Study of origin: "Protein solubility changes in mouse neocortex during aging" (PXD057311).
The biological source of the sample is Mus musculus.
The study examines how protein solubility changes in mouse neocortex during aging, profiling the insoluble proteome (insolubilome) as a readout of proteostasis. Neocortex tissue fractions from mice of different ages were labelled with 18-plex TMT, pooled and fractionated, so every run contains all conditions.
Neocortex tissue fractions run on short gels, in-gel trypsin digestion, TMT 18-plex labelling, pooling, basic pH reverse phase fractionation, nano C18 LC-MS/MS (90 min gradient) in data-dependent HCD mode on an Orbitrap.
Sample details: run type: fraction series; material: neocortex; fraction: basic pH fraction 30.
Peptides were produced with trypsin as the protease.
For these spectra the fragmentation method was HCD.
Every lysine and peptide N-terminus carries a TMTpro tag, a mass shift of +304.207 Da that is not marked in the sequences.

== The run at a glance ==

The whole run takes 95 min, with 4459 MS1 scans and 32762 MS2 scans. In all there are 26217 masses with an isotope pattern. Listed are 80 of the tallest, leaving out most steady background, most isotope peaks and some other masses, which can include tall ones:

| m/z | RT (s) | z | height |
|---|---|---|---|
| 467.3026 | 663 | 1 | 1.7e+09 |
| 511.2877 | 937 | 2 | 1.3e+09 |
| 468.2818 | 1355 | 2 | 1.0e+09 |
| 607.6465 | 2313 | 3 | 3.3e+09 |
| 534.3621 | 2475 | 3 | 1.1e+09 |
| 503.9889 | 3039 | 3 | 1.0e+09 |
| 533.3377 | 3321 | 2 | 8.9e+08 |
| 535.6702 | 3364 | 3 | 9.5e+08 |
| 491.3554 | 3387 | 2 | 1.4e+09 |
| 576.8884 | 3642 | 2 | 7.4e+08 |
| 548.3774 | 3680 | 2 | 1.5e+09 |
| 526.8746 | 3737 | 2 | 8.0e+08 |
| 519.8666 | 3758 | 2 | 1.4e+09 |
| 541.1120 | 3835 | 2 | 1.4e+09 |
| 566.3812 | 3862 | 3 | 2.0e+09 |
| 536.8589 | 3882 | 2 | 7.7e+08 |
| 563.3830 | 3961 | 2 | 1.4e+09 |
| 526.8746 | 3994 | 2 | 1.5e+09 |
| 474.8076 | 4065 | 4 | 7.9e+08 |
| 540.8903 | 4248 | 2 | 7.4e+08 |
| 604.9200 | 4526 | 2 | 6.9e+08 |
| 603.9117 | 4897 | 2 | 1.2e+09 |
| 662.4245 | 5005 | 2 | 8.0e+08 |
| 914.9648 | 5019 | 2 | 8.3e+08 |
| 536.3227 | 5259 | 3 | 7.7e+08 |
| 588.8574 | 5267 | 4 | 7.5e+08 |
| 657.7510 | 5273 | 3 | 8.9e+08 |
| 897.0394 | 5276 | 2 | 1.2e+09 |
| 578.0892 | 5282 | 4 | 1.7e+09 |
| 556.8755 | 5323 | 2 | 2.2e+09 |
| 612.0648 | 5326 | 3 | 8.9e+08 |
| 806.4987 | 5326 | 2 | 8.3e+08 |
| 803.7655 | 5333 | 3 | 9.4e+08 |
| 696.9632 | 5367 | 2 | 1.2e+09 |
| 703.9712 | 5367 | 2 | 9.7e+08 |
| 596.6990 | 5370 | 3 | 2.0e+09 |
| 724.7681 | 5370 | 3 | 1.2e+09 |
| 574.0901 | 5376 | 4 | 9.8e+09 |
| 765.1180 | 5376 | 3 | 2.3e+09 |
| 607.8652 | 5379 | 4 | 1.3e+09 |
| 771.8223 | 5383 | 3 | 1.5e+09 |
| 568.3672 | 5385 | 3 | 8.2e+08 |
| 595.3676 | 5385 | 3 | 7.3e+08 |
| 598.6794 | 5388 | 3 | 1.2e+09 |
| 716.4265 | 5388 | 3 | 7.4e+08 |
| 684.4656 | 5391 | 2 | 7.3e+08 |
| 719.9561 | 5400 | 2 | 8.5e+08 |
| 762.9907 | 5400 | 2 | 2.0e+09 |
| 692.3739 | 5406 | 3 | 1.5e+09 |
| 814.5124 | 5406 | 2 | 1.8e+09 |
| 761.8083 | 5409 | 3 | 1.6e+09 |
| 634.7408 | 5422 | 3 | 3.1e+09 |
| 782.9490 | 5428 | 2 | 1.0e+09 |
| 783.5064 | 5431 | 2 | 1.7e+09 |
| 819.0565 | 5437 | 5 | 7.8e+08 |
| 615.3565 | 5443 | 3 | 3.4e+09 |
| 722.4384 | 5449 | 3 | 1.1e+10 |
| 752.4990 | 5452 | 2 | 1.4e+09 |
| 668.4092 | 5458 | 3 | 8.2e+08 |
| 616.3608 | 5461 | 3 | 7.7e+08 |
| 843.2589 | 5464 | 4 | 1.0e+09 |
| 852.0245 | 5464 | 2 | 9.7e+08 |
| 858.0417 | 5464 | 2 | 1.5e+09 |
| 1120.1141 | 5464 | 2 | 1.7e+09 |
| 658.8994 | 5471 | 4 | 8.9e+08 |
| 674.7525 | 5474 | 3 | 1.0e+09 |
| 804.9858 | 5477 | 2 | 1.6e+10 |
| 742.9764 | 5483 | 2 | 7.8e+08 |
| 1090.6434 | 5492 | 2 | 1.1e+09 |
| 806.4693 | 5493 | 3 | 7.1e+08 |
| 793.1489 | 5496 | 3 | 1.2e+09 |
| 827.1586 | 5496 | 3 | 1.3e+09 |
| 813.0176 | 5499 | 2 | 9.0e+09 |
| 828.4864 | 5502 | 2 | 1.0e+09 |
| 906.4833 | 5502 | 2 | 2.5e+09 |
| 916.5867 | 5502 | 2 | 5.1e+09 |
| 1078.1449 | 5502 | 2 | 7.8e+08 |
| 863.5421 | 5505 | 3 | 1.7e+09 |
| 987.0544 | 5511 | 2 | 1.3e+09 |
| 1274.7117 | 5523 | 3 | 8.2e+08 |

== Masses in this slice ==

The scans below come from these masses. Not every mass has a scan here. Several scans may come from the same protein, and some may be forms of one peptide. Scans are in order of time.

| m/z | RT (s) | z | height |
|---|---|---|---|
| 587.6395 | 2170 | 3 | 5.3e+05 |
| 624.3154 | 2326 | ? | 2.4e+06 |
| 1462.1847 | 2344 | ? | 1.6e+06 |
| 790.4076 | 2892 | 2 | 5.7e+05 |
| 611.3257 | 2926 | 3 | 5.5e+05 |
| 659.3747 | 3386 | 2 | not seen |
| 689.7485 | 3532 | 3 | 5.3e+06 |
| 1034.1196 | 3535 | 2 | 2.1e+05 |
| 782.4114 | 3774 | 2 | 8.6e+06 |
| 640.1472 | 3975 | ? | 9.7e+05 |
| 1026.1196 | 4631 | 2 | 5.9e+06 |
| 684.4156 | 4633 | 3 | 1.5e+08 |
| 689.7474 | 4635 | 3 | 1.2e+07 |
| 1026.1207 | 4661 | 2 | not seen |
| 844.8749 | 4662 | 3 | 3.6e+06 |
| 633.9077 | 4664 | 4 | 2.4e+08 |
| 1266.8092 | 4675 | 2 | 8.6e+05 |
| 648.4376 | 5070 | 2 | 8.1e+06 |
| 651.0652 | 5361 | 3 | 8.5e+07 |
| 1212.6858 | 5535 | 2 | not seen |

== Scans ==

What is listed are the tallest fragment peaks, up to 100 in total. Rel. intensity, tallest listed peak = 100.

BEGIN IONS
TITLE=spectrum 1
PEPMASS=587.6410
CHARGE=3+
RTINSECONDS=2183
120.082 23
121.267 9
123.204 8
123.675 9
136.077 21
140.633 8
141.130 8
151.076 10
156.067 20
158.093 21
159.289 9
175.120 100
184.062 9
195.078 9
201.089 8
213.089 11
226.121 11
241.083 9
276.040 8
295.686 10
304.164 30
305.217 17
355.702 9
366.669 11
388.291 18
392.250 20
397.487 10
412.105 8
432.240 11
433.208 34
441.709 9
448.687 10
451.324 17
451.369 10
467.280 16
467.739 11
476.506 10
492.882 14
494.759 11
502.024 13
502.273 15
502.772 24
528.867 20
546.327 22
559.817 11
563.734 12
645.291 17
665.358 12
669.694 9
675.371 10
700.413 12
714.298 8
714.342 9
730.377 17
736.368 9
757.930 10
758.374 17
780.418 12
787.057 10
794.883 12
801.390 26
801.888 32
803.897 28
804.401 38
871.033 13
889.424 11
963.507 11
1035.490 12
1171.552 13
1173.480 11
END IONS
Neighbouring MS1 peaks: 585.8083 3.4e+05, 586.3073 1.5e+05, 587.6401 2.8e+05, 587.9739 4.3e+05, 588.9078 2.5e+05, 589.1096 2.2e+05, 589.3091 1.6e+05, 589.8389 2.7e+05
Ion assignments: 120.082 Imm-F, 158.093 y1-NH3, 175.120 y1, 295.686 b2++, 304.164 y2, 305.217 tag ion, 355.702 b3-NH3++, 433.208 y3, 502.273 b5++, 645.291 y5, 758.374 y6, 1171.552 y9
Matches:
#1 ERHFEIPDEER	confident

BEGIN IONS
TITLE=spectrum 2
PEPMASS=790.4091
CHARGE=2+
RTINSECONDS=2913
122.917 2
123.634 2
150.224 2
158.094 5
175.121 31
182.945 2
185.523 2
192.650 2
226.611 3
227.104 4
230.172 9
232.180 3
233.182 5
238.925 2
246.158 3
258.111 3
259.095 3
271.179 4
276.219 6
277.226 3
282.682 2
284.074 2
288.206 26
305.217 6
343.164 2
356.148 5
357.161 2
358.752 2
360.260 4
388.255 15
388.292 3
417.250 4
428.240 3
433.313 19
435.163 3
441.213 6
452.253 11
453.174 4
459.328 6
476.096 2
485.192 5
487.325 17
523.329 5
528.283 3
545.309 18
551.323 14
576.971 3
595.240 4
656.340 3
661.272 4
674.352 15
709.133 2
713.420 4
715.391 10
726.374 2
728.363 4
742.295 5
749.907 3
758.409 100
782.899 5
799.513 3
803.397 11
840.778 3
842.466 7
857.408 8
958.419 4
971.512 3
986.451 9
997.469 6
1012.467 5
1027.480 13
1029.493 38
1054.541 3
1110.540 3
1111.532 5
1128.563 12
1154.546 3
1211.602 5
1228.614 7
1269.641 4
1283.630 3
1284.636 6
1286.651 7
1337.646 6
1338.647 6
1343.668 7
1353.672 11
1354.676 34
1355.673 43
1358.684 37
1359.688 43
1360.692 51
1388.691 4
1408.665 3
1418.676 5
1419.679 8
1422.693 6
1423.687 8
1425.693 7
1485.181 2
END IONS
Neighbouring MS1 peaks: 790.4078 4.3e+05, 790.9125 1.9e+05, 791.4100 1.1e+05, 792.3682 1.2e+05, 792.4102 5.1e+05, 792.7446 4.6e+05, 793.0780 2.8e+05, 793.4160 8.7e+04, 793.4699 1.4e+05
Ion assignments: 158.094 y1-NH3, 175.121 y1, 271.179 y2-NH3, 288.206 y2, 305.217 tag ion, 356.148 internal PEE, 417.250 y3, 452.253 b1, 485.192 internal PEEE, 487.325 b2-CH4SO, 523.329 a2, 528.283 y4-NH3, 545.309 y4, 551.323 b2, 656.340 y5-H2O, 674.352 y5, 713.420 b4-CH4SO, 742.295 internal PEEEQE, 758.409 prec-CH4SO++, 803.397 y6, 842.466 b5-CH4SO, 971.512 b6-CH4SO, 1012.467 y8-NH3, 1029.493 y8, 1111.532 y9-NH3, 1128.563 y9, 1228.614 b8-CH4SO
Matches:
#1 M(ox)VPEEEQELR	confident

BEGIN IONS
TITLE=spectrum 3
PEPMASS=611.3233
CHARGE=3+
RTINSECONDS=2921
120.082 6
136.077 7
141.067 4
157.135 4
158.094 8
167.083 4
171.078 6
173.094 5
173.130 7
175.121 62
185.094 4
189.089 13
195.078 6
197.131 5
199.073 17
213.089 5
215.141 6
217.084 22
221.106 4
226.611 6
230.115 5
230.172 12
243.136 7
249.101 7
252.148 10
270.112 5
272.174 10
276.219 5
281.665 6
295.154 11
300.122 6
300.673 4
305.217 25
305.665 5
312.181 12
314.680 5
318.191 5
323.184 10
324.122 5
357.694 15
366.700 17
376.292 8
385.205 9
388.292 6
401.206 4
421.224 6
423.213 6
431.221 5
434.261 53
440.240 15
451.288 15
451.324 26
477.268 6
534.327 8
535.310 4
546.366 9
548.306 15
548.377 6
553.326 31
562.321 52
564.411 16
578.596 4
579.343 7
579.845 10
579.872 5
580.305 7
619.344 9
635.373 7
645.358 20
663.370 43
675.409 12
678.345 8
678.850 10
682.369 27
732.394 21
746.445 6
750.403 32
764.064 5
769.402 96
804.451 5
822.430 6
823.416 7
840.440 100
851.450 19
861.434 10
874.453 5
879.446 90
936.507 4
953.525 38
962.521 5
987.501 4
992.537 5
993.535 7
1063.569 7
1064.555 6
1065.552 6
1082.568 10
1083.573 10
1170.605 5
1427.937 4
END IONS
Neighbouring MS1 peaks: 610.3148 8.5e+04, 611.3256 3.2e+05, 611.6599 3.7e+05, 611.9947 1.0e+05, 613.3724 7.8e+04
Ion assignments: 158.094 y1-NH3, 171.078 internal TS-H2O, 175.121 y1, 189.089 internal TS, 199.073 internal SE-H2O, 215.141 internal EL-CO, 217.084 internal SE, 230.115 internal QT, 243.136 internal EL, 295.154 y2-NH3, 305.217 tag ion, 312.181 y2, 385.205 y6++, 401.206 internal SELA, 423.213 y3-NH3, 431.221 internal TSEL, 434.261 b1, 440.240 y3, 477.268 y8++, 534.327 a2, 553.326 y4, 562.321 b2, 635.373 a3, 645.358 b3-H2O, 663.370 b3, 682.369 y5, 732.394 b4-H2O, 750.403 b4, 769.402 y6, 822.430 y7-H2O, 823.416 y7-NH3, 840.440 y7, 851.450 a5, 861.434 b5-H2O, 879.446 b5, 936.507 y8-NH3, 953.525 y8, 992.537 b6, 1063.569 b7, 1064.555 y9-H2O, 1065.552 y9-NH3, 1082.568 y9, 1083.573 y9 isotope
Matches:
#1 EQTSELASELQHR	confident

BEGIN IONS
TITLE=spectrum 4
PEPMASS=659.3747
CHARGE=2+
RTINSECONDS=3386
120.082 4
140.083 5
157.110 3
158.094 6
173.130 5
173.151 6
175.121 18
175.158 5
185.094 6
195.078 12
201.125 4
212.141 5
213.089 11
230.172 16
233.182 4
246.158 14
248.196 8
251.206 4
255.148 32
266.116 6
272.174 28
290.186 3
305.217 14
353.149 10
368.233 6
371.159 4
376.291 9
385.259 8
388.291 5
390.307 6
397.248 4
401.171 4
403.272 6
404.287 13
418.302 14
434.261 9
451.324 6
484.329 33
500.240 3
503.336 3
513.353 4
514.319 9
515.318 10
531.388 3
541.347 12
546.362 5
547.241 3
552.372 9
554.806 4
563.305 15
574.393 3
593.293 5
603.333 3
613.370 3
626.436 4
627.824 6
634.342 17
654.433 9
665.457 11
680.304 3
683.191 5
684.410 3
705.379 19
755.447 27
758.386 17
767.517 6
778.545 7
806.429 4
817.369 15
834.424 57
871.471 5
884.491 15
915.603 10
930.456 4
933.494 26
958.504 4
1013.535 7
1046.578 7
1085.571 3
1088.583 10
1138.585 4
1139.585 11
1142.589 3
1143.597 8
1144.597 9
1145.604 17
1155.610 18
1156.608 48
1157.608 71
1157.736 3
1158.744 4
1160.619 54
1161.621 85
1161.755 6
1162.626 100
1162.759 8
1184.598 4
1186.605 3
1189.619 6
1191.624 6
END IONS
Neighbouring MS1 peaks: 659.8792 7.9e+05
Ion assignments: 157.110 y1-H2O, 158.094 y1-NH3, 175.121 y1, 255.148 y2-NH3, 272.174 y2, 305.217 tag ion, 368.233 y3-NH3, 385.259 y3, 401.171 internal EAAE, 434.261 b1, 484.329 y4, 563.305 b2, 613.370 y5, 634.342 b3, 684.410 y6, 705.379 b4, 755.447 y7, 806.429 a5, 834.424 b5, 884.491 y8, 933.494 b6, 1046.578 b7
Matches:
#1 EEAAEVLPR	confident

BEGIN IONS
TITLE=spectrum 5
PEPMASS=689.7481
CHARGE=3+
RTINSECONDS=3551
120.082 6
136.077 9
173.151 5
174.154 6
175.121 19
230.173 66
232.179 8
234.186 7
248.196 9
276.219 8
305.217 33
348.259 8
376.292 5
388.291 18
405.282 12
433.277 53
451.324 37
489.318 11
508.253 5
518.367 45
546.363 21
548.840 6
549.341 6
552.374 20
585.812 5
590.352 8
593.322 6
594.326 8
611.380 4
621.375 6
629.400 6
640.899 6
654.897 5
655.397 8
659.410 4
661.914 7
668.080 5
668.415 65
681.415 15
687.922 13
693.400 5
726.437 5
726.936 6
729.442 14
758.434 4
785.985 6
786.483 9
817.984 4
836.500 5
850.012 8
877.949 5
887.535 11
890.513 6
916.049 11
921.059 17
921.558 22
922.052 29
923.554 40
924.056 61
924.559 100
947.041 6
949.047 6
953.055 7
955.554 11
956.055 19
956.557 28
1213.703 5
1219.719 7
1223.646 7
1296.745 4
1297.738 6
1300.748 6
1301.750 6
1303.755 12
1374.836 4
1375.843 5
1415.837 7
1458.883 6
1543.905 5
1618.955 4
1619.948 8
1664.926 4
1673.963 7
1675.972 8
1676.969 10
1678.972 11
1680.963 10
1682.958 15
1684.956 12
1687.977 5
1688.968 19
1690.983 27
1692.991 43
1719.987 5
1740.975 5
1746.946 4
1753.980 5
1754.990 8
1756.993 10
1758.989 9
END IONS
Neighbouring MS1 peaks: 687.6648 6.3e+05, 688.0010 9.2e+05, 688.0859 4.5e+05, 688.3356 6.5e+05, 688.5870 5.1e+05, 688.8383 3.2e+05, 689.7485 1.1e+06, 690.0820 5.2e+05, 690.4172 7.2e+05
Ion assignments: 120.082 Imm-F, 305.217 tag ion, 405.282 a1, 433.277 b1, 451.324 y1, 518.367 a2, 546.363 b2, 552.374 y2, 629.400 b3-CH4SO, 659.410 y6++, 668.415 prec-CH4SO+++, 681.415 y3, 687.922 y7++, 693.400 b3, 758.434 b8++, 785.985 y9-CH4SO++, 786.483 y9-CH4SO++ isotope, 817.984 y9++, 890.513 b6-CH4SO, 1374.836 y7, 1375.843 y7 isotope
Matches:
#1 QIM(ox)GGFKETK	confident

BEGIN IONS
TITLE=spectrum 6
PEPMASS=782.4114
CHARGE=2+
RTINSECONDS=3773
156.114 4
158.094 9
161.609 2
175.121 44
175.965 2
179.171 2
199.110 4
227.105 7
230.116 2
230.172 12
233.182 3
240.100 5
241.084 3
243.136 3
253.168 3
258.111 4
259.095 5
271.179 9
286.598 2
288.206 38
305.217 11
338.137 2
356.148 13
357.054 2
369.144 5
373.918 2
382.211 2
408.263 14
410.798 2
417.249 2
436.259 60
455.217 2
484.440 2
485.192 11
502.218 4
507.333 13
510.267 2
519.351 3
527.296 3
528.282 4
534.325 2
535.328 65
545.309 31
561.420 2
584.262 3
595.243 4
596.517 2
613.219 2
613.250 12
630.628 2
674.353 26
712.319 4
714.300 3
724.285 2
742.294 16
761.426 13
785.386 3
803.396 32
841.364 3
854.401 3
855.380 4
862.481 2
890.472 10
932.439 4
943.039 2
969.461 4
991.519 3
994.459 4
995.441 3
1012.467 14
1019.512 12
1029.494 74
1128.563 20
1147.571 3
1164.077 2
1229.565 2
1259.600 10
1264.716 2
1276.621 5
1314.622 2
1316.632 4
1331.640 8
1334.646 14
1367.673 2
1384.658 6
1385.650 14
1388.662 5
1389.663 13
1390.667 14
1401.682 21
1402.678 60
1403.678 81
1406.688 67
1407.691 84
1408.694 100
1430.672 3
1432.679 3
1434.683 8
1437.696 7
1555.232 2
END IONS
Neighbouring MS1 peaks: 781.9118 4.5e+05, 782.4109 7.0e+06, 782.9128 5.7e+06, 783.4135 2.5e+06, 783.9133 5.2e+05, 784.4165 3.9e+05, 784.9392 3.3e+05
Relative to scan 2, the neutral mass is about 16.00 Da lighter. Recurring here: scan 2's y1, y2, y3, y4, y5, y6, y8 and y9. Shifted by that mass: that scan's b1 to 436.259, b2 to 535.328.
Ion assignments: 158.094 y1-NH3, 175.121 y1, 199.110 internal PE-CO, 227.105 internal PE, 230.116 internal EQ-CO, 240.100 internal EQ-H2O, 241.084 internal EE-H2O, 243.136 internal EL, 258.111 internal EQ, 259.095 internal EE, 271.179 y2-NH3, 288.206 y2, 305.217 tag ion, 338.137 internal PEE-H2O, 356.148 internal PEE, 408.263 a1, 417.249 y3, 436.259 b1, 455.217 internal VPEE, 485.192 internal PEEE, 507.333 a2, 527.296 y4-H2O, 528.282 y4-NH3, 535.328 b2, 545.309 y4, 613.250 internal PEEEQ, 674.353 y5, 742.294 internal PEEEQE, 761.426 b4, 785.386 y6-H2O, 803.396 y6, 890.472 b5, 932.439 y7, 991.519 a6, 1012.467 y8-NH3, 1019.512 b6, 1029.494 y8, 1128.563 y9, 1147.571 b7, 1259.600 b8-NH3, 1276.621 b8
Matches:
#1 MVPEEEQELR	confident

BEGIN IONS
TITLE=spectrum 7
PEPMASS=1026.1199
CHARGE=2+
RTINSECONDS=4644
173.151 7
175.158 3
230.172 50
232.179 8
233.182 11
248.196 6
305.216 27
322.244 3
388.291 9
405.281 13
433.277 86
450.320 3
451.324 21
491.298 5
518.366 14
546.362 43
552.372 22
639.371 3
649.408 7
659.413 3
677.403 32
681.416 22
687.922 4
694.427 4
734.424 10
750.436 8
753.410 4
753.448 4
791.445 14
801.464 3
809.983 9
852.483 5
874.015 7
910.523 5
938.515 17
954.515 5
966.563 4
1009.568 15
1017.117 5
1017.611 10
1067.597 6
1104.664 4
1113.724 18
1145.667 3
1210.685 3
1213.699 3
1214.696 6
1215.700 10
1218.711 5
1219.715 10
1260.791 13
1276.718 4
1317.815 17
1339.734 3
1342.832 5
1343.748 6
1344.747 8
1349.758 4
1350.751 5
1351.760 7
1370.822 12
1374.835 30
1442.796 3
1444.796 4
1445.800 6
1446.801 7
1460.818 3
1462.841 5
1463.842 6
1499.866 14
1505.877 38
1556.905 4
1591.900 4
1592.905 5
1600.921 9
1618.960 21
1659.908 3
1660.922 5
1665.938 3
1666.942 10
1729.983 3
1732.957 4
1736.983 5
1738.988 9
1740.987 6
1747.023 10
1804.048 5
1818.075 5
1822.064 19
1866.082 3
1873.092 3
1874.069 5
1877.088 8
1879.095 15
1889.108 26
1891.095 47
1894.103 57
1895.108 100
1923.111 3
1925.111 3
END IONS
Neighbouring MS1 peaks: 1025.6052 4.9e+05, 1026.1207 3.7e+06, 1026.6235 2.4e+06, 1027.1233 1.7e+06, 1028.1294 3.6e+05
Relative to scan 5, the neutral mass is about 16.00 Da lighter. The peaks in common include that scan's b1, b2, y1, y2, y3, y6++, y7 and y7++. Shifted by that mass, divided by the ion's charge: that scan's b3 to 677.403, b8++ to 750.436, y9++ to 809.983.
Ion assignments: 305.216 tag ion, 405.281 a1, 433.277 b1, 451.324 y1, 518.366 a2, 546.362 b2, 552.372 y2, 649.408 a3, 659.413 y6++, 677.403 b3, 681.416 y3, 687.922 y7++, 694.427 internal GGFK, 734.424 b4, 750.436 b8++, 753.448 y8++, 791.445 b5, 801.464 y9-NH3++, 809.983 y9++, 910.523 a6, 938.515 b6, 1017.117 prec-H2O++, 1017.611 prec-NH3++, 1113.724 y4, 1260.791 y5, 1317.815 y6, 1342.832 a7, 1370.822 b7, 1374.835 y7, 1499.866 b8, 1505.877 y8, 1600.921 b9, 1618.960 y9
Matches:
#1 QIMGGFKETK	confident

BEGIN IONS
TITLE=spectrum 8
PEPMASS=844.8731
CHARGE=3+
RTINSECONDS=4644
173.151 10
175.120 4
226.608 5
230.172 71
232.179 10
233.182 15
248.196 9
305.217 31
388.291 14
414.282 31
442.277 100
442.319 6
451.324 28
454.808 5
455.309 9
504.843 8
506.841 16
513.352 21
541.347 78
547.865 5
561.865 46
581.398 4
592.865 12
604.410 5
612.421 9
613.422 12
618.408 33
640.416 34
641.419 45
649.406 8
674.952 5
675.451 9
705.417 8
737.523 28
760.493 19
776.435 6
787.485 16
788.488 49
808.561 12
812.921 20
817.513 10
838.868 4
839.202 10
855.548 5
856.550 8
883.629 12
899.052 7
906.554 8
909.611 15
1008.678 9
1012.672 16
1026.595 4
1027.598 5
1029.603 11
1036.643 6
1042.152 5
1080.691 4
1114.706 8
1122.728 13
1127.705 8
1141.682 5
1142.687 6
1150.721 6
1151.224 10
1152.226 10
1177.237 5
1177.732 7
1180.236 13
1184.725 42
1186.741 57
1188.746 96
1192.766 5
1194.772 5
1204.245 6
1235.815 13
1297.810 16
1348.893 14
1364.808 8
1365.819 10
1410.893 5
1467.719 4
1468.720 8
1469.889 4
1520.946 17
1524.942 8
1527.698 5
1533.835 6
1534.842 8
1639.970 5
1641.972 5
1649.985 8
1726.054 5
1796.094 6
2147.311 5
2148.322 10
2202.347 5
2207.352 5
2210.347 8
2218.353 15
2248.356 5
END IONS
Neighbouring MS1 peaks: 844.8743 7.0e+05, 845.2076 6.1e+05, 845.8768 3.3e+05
Ion assignments: 305.217 tag ion, 442.319 y2++, 451.324 y1, 455.309 b3++, 504.843 b4++, 506.841 y3++, 561.865 b5++, 592.865 y5++, 618.408 b6++, 649.406 y6++, 674.952 b7++, 737.523 b1, 808.561 b2, 838.868 prec-H2O+++, 839.202 prec-NH3+++, 883.629 y2, 909.611 b3, 1008.678 b4, 1012.672 y3, 1122.728 b5, 1127.705 y4, 1184.725 y5, 1235.815 b6, 1297.810 y6, 1348.893 b7, 1410.893 y7, 1520.946 b9, 1524.942 y8, 1649.985 b10, 1796.094 y11
Matches:
#1 KATVNLLGDEKK	confident

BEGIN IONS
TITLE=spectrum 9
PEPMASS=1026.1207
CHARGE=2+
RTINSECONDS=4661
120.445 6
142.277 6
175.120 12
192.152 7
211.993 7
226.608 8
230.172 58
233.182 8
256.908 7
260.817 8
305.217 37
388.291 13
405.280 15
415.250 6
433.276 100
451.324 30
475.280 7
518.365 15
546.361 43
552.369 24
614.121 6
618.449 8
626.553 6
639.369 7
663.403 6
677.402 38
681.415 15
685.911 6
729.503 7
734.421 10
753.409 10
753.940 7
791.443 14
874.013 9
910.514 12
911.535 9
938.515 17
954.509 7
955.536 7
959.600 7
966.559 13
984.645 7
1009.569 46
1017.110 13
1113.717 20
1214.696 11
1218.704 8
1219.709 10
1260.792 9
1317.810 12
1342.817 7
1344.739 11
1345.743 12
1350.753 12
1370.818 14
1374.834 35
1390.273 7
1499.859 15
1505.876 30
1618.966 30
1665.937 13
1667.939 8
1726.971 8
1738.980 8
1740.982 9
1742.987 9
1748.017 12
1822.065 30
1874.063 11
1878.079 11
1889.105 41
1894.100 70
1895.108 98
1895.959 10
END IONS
The same precursor as scan 7 and at about the same time. Shared peaks include that scan's y2, y3, y4, y5, y6, y7, y8 and y9.
Ion assignments: 305.217 tag ion, 405.280 a1, 433.276 b1, 451.324 y1, 518.365 a2, 546.361 b2, 552.369 y2, 663.403 y3-H2O, 677.402 b3, 681.415 y3, 685.911 b7++, 734.421 b4, 791.443 b5, 910.514 a6, 938.515 b6, 1017.110 prec-H2O++, 1113.717 y4, 1260.792 y5, 1317.810 y6, 1342.817 a7, 1370.818 b7, 1374.834 y7, 1499.859 b8, 1505.876 y8, 1618.966 y9
Matches:
#1 QIMGGFKETK	confident

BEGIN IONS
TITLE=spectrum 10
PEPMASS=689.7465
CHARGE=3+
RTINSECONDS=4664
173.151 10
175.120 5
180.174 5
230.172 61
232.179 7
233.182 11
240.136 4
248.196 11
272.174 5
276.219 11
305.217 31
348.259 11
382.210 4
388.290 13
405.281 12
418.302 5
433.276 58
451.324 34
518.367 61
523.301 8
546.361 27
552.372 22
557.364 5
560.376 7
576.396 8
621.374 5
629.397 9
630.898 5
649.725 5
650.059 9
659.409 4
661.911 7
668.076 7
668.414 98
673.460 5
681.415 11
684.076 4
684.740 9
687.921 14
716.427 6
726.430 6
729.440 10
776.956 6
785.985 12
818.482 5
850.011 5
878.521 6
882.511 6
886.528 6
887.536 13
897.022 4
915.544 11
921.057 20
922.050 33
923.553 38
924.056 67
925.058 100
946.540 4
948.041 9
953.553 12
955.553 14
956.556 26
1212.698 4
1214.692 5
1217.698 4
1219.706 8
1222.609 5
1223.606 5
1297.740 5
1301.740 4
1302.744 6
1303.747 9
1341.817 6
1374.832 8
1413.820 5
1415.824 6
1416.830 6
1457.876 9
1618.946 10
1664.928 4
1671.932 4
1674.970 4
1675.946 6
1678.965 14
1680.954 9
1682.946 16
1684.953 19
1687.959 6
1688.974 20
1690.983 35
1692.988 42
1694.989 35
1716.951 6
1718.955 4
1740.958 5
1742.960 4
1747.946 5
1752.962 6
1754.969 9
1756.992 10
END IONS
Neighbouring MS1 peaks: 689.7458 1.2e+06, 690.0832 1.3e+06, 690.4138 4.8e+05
The same precursor as scan 5, but 19 min later. The peaks in common include scan 5's b1, b2, y1, y2, y3, y6++, y7 and y7++.
Ion assignments: 305.217 tag ion, 405.281 a1, 433.276 b1, 451.324 y1, 518.367 a2, 546.361 b2, 552.372 y2, 557.364 y4++, 629.397 b3-CH4SO, 630.898 y5++, 659.409 y6++, 668.414 prec-CH4SO+++, 681.415 y3, 684.076 prec-NH3+++, 687.921 y7++, 1374.832 y7, 1457.876 y8-CH4SO
Matches:
#1 QIM(ox)GGFKETK	confident

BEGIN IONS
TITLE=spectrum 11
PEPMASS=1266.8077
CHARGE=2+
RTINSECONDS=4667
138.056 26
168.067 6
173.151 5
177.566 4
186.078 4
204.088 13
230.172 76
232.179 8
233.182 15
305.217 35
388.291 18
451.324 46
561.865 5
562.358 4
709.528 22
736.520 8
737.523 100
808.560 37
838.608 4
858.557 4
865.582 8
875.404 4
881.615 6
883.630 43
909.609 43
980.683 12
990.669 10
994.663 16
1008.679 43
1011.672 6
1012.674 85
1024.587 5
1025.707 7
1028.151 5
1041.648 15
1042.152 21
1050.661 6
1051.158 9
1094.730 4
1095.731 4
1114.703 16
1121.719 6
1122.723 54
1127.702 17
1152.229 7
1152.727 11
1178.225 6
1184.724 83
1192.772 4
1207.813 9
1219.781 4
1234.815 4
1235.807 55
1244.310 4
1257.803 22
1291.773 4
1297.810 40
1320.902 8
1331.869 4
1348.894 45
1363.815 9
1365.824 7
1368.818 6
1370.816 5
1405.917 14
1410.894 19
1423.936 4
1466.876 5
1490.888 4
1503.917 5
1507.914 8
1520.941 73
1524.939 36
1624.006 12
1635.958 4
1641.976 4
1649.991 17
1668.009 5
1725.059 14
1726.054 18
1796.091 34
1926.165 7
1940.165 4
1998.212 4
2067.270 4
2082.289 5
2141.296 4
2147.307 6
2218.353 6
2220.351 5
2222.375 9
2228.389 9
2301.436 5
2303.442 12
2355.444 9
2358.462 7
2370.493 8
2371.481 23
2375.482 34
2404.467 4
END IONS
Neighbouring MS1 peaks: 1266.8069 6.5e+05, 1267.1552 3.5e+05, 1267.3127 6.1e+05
The same neutral mass as scan 8, at another charge and at about the same time. Recurring here: scan 8's y2, y3, y4, y5, y6, y7, y8 and y11.
Ion assignments: 305.217 tag ion, 451.324 y1, 562.358 internal EK, 709.528 a1, 737.523 b1, 808.560 b2, 881.615 a3, 883.630 y2, 909.609 b3, 980.683 a4, 990.669 b4-H2O, 994.663 y3-H2O, 1008.679 b4, 1012.674 y3, 1041.648 b11++, 1042.152 b11++ isotope, 1094.730 a5, 1095.731 a5 isotope, 1122.723 b5, 1127.702 y4, 1184.724 y5, 1207.813 a6, 1235.807 b6, 1257.803 prec-H2O++, 1297.810 y6, 1320.902 a7, 1331.869 b7-NH3, 1348.894 b7, 1405.917 b8, 1410.894 y7, 1503.917 b9-NH3, 1507.914 y8-NH3, 1520.941 b9, 1524.939 y8, 1624.006 y9, 1649.991 b10, 1725.059 y10, 1726.054 y10 isotope, 1796.091 y11, 2082.289 b11
Matches:
#1 KATVNLLGDEKK	confident

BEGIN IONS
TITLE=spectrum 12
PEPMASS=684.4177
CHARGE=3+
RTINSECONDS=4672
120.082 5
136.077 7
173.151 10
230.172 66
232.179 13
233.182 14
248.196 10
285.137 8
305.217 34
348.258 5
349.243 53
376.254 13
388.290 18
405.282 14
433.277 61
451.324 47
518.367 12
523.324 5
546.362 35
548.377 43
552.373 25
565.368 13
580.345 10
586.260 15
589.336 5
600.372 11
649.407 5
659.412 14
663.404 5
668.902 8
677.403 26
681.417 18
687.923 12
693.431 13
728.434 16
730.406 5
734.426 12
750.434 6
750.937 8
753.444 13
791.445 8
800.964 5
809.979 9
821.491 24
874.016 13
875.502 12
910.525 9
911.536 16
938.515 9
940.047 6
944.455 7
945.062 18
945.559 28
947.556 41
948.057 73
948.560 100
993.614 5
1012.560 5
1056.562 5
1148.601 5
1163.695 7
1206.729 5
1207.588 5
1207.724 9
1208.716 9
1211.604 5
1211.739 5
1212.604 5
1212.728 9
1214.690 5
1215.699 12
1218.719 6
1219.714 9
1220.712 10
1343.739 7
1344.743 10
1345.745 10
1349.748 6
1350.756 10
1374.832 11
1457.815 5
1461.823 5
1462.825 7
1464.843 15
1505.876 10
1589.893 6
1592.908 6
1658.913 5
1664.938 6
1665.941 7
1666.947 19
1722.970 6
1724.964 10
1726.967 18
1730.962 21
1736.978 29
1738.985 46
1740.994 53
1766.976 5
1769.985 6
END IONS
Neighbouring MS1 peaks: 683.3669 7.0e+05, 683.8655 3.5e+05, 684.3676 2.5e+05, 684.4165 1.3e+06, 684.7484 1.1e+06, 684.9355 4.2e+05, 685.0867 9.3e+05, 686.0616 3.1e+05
Same neutral mass as scan 9, at another charge and at about the same time. Shared peaks include scan 9's b4, b5, b6, y1, y2, y3, y7 and y8.
Ion assignments: 120.082 Imm-F, 305.217 tag ion, 405.282 a1, 433.277 b1, 451.324 y1, 518.367 a2, 546.362 b2, 552.373 y2, 649.407 a3, 659.412 y6++, 663.404 y3-H2O, 677.403 b3, 681.417 y3, 687.923 y7++, 734.426 b4, 750.434 b8++, 750.937 b8++ isotope, 753.444 y8++, 791.445 b5, 800.964 b9++, 809.979 y9++, 910.525 a6, 938.515 b6, 1374.832 y7, 1505.876 y8
Matches:
#1 QIMGGFKETK	confident

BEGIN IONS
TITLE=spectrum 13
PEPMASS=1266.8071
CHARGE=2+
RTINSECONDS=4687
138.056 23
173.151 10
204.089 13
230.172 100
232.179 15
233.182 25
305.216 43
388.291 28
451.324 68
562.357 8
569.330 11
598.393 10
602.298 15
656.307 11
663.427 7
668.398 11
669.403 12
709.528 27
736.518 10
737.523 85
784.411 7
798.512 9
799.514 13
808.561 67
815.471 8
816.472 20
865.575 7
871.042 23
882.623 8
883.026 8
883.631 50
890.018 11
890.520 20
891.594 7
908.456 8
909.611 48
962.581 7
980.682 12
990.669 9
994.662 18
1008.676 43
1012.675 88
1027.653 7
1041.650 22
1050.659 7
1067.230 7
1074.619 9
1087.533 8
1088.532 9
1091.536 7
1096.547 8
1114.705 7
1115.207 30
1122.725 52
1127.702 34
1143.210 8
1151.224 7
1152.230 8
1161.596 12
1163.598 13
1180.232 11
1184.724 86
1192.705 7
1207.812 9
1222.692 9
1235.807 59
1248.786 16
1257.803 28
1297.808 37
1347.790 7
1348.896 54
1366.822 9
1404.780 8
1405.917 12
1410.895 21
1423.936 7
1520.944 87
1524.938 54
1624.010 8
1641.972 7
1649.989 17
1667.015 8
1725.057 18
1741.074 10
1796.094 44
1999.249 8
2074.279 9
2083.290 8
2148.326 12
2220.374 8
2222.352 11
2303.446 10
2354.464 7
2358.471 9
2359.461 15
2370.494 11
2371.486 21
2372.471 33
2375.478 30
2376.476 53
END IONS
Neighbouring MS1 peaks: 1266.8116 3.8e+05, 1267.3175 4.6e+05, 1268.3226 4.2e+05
The same precursor as scan 11 and at about the same time. The peaks in common include that scan's y4, y5, y6, y7, y8, y9, y10 and y11.
Ion assignments: 305.216 tag ion, 451.324 y1, 562.357 internal EK, 709.528 a1, 737.523 b1, 808.561 b2, 883.631 y2, 891.594 b3-H2O, 909.611 b3, 980.682 a4, 990.669 b4-H2O, 994.662 y3-H2O, 1008.676 b4, 1012.675 y3, 1041.650 b11++, 1122.725 b5, 1127.702 y4, 1184.724 y5, 1207.812 a6, 1235.807 b6, 1257.803 prec-H2O++, 1297.808 y6, 1348.896 b7, 1405.917 b8, 1410.895 y7, 1520.944 b9, 1524.938 y8, 1624.010 y9, 1649.989 b10, 1725.057 y10, 1796.094 y11
Matches:
#1 KATVNLLGDEKK	confident

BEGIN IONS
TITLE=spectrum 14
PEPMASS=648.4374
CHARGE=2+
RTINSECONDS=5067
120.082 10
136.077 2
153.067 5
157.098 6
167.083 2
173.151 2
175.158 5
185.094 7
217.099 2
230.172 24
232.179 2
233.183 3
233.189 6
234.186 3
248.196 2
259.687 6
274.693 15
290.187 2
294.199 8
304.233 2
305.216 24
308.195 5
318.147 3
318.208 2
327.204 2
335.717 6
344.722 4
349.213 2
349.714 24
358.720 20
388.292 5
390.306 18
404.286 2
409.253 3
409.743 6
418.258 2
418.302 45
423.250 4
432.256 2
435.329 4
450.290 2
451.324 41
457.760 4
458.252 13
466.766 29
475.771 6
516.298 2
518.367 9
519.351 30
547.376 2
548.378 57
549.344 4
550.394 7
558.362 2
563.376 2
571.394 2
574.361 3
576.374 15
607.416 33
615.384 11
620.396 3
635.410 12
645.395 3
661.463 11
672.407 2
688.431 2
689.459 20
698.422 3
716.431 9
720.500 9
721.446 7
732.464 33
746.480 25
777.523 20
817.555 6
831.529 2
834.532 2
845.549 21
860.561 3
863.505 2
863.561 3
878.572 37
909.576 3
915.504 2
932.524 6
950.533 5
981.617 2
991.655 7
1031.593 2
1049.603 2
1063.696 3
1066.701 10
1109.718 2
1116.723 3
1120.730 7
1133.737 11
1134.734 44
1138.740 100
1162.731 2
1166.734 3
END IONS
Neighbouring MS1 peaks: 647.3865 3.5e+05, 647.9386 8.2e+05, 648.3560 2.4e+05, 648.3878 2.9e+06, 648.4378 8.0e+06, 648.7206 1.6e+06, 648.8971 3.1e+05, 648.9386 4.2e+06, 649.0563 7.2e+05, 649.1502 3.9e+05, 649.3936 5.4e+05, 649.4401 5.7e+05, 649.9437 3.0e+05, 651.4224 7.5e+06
Ion assignments: 305.216 tag ion, 327.204 internal GLGV, 390.306 a1, 418.302 b1, 451.324 y1, 519.351 b2, 548.378 a3, 550.394 y2, 558.362 b3-H2O, 576.374 b3, 607.416 y3, 661.463 a4, 689.459 b4, 720.500 y4, 746.480 b5, 777.523 y5, 817.555 a6, 845.549 b6, 860.561 y6-H2O, 878.572 y6
Matches:
#1 ITGLGVK	confident

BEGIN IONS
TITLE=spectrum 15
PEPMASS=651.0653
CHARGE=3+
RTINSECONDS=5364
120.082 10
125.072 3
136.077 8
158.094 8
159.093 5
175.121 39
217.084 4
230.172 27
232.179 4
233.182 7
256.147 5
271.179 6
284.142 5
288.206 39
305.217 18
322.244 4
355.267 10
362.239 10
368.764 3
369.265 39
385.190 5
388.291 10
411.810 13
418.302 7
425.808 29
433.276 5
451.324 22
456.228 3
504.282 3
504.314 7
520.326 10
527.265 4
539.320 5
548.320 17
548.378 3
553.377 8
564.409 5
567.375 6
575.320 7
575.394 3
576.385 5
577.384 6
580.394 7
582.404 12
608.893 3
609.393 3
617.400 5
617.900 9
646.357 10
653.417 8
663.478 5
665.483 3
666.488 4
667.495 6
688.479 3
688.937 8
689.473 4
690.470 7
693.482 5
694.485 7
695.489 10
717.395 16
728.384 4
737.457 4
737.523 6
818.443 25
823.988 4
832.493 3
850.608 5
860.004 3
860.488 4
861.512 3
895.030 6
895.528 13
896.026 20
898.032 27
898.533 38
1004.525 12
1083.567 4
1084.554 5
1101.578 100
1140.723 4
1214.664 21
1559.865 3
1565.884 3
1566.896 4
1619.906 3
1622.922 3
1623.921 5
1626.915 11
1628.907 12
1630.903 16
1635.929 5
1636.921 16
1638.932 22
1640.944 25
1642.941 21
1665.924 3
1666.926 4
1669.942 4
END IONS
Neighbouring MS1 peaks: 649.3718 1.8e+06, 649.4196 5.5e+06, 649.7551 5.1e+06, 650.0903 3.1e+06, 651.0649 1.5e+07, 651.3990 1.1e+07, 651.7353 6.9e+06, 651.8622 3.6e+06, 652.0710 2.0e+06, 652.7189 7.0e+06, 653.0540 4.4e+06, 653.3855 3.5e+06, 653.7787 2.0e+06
Ion assignments: 158.094 y1-NH3, 159.093 Imm-W, 175.121 y1, 217.084 internal SE, 256.147 internal PW-CO, 271.179 y2-NH3, 284.142 internal PW, 288.206 y2, 305.217 tag ion, 369.265 b1++, 385.190 internal PWT, 425.808 b2++, 456.228 internal PWTA, 504.282 y4, 527.265 internal PWTAA, 567.375 b4++, 575.320 y5, 608.893 b5-H2O++, 609.393 b5-H2O++ isotope, 617.900 b5++, 646.357 y6, 653.417 b6++, 688.937 b7++, 717.395 y7, 737.523 b1, 818.443 y8, 823.988 b10-NH3++, 832.493 b10++, 850.608 b2, 1004.525 y9, 1083.567 y10-H2O, 1084.554 y10-NH3, 1101.578 y10, 1214.664 y11
Matches:
#1 KIPWTAAASELR	confident

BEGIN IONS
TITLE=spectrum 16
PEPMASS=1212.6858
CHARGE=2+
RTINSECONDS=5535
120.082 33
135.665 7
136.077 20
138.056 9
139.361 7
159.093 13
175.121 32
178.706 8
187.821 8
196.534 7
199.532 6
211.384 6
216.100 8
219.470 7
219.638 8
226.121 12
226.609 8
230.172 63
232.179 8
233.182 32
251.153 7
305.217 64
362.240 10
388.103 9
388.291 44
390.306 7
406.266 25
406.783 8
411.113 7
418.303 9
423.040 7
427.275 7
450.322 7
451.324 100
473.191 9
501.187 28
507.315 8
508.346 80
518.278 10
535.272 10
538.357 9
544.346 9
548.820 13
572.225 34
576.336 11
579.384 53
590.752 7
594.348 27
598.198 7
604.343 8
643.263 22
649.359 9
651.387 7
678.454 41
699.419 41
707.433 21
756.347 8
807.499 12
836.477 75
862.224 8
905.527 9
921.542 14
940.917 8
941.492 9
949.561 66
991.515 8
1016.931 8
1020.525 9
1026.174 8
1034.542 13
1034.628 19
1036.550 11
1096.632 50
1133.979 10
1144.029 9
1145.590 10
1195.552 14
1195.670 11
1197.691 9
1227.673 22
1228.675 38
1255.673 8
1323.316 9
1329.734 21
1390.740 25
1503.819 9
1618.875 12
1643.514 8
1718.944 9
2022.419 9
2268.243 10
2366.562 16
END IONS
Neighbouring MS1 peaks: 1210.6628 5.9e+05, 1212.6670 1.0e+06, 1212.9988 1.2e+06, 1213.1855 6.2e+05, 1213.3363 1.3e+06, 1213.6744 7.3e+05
Ion assignments: 120.082 Imm-F, 136.077 Imm-Y, 305.217 tag ion, 406.266 b1, 451.324 y1, 507.315 b2, 508.346 y2, 576.336 b3-H2O, 579.384 y3, 594.348 b3, 678.454 y4, 707.433 b4, 807.499 y5, 836.477 b5, 921.542 y6, 949.561 b6, 1034.628 y7, 1096.632 b7, 1197.691 y8, 1227.673 b8, 1390.740 b9, 1503.819 b10
Matches:
#1 TTSLELFMYLNEVAGK	confident

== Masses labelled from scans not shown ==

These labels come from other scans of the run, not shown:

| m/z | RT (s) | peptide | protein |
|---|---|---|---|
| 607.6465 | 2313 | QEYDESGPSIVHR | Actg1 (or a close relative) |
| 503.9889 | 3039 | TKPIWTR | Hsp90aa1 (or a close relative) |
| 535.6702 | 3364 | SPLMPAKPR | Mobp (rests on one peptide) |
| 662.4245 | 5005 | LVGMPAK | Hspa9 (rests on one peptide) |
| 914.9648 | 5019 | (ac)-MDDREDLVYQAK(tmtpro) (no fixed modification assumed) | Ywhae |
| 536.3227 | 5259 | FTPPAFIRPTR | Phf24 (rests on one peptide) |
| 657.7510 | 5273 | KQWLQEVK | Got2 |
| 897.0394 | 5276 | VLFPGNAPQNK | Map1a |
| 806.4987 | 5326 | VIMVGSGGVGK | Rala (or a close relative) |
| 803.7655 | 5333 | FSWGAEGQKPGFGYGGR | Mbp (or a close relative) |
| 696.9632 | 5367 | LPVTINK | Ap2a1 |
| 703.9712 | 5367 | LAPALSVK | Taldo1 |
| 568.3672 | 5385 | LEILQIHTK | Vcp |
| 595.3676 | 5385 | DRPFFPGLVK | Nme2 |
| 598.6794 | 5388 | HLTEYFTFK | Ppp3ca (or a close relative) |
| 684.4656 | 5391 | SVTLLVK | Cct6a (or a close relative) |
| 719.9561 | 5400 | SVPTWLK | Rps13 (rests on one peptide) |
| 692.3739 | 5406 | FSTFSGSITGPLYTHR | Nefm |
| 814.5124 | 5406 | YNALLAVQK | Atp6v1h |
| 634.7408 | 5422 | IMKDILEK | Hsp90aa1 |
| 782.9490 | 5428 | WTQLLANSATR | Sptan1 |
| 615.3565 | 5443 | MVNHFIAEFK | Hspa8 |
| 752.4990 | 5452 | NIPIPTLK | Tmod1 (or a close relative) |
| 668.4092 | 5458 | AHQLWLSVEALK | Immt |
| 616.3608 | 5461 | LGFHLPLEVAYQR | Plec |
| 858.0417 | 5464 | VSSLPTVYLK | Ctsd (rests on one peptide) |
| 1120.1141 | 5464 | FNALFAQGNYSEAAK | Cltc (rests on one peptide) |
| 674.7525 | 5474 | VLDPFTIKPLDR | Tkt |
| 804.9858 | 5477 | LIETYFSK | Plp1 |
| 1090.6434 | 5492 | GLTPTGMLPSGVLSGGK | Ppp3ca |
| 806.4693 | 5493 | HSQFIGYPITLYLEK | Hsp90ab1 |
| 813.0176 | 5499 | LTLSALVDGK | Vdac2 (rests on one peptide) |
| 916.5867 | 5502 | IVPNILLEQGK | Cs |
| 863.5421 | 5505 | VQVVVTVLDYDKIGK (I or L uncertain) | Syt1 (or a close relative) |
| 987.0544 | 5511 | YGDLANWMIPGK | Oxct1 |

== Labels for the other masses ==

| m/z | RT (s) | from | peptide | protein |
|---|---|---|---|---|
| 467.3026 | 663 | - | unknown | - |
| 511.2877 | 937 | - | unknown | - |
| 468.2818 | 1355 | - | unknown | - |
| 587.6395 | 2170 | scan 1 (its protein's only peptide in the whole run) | ERHFEIPDEER | Ocrl (rests on one peptide) |
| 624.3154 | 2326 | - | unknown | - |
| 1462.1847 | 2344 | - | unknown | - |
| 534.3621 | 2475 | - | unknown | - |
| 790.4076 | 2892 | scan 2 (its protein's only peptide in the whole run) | M(ox)VPEEEQELR | Rlbp1 (rests on one peptide) |
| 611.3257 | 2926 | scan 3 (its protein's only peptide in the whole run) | EQTSELASELQHR | Gripap1 (rests on one peptide) |
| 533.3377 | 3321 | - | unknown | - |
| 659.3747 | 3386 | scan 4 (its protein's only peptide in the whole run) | EEAAEVLPR | Ptprn (rests on one peptide) |
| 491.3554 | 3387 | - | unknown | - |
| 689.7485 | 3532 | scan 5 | QIM(ox)GGFKETK | Pacsin1 |
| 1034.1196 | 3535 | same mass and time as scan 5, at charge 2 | QIM(ox)GGFKETK | Pacsin1 |
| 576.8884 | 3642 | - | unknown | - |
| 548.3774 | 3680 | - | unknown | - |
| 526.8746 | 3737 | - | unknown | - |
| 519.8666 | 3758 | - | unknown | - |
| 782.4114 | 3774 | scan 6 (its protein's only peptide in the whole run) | MVPEEEQELR | Rlbp1 (rests on one peptide) |
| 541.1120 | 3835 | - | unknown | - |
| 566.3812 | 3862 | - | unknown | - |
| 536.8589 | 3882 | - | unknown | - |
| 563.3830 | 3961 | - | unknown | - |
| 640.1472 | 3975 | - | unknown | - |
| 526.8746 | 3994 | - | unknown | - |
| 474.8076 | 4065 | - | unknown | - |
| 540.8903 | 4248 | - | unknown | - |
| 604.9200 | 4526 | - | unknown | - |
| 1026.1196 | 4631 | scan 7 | QIMGGFKETK | Pacsin1 |
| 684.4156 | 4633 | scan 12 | QIMGGFKETK | Pacsin1 |
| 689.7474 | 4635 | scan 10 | QIM(ox)GGFKETK | Pacsin1 |
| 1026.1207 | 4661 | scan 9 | QIMGGFKETK | Pacsin1 |
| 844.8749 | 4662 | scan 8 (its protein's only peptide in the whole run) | KATVNLLGDEKK | Reep5 (rests on one peptide) |
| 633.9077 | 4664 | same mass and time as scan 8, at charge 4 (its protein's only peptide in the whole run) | KATVNLLGDEKK | Reep5 (rests on one peptide) |
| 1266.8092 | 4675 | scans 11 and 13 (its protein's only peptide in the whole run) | KATVNLLGDEKK | Reep5 (rests on one peptide) |
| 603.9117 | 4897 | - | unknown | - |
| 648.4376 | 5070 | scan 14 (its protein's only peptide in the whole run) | ITGLGVK | Rgn (rests on one peptide) |
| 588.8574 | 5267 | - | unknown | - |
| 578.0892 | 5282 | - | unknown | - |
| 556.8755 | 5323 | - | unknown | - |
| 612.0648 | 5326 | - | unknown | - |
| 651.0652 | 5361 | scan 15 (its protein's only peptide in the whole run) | KIPWTAAASELR | Slirp (rests on one peptide) |
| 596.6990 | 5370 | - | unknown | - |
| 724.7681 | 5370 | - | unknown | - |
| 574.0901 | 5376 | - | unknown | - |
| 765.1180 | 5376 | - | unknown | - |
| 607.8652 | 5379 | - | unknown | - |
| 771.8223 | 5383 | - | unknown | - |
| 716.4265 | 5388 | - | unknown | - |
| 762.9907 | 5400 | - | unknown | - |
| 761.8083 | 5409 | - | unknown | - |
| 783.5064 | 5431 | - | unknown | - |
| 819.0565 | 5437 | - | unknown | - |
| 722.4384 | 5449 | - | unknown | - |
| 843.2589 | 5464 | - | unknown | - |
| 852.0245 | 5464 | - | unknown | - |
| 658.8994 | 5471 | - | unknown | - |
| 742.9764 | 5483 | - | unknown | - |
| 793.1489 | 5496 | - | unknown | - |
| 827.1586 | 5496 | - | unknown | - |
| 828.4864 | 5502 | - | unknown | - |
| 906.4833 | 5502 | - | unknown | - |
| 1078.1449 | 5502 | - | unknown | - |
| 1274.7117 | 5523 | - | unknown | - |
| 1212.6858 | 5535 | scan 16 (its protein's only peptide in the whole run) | TTSLELFMYLNEVAGK | Ass1 (rests on one peptide) |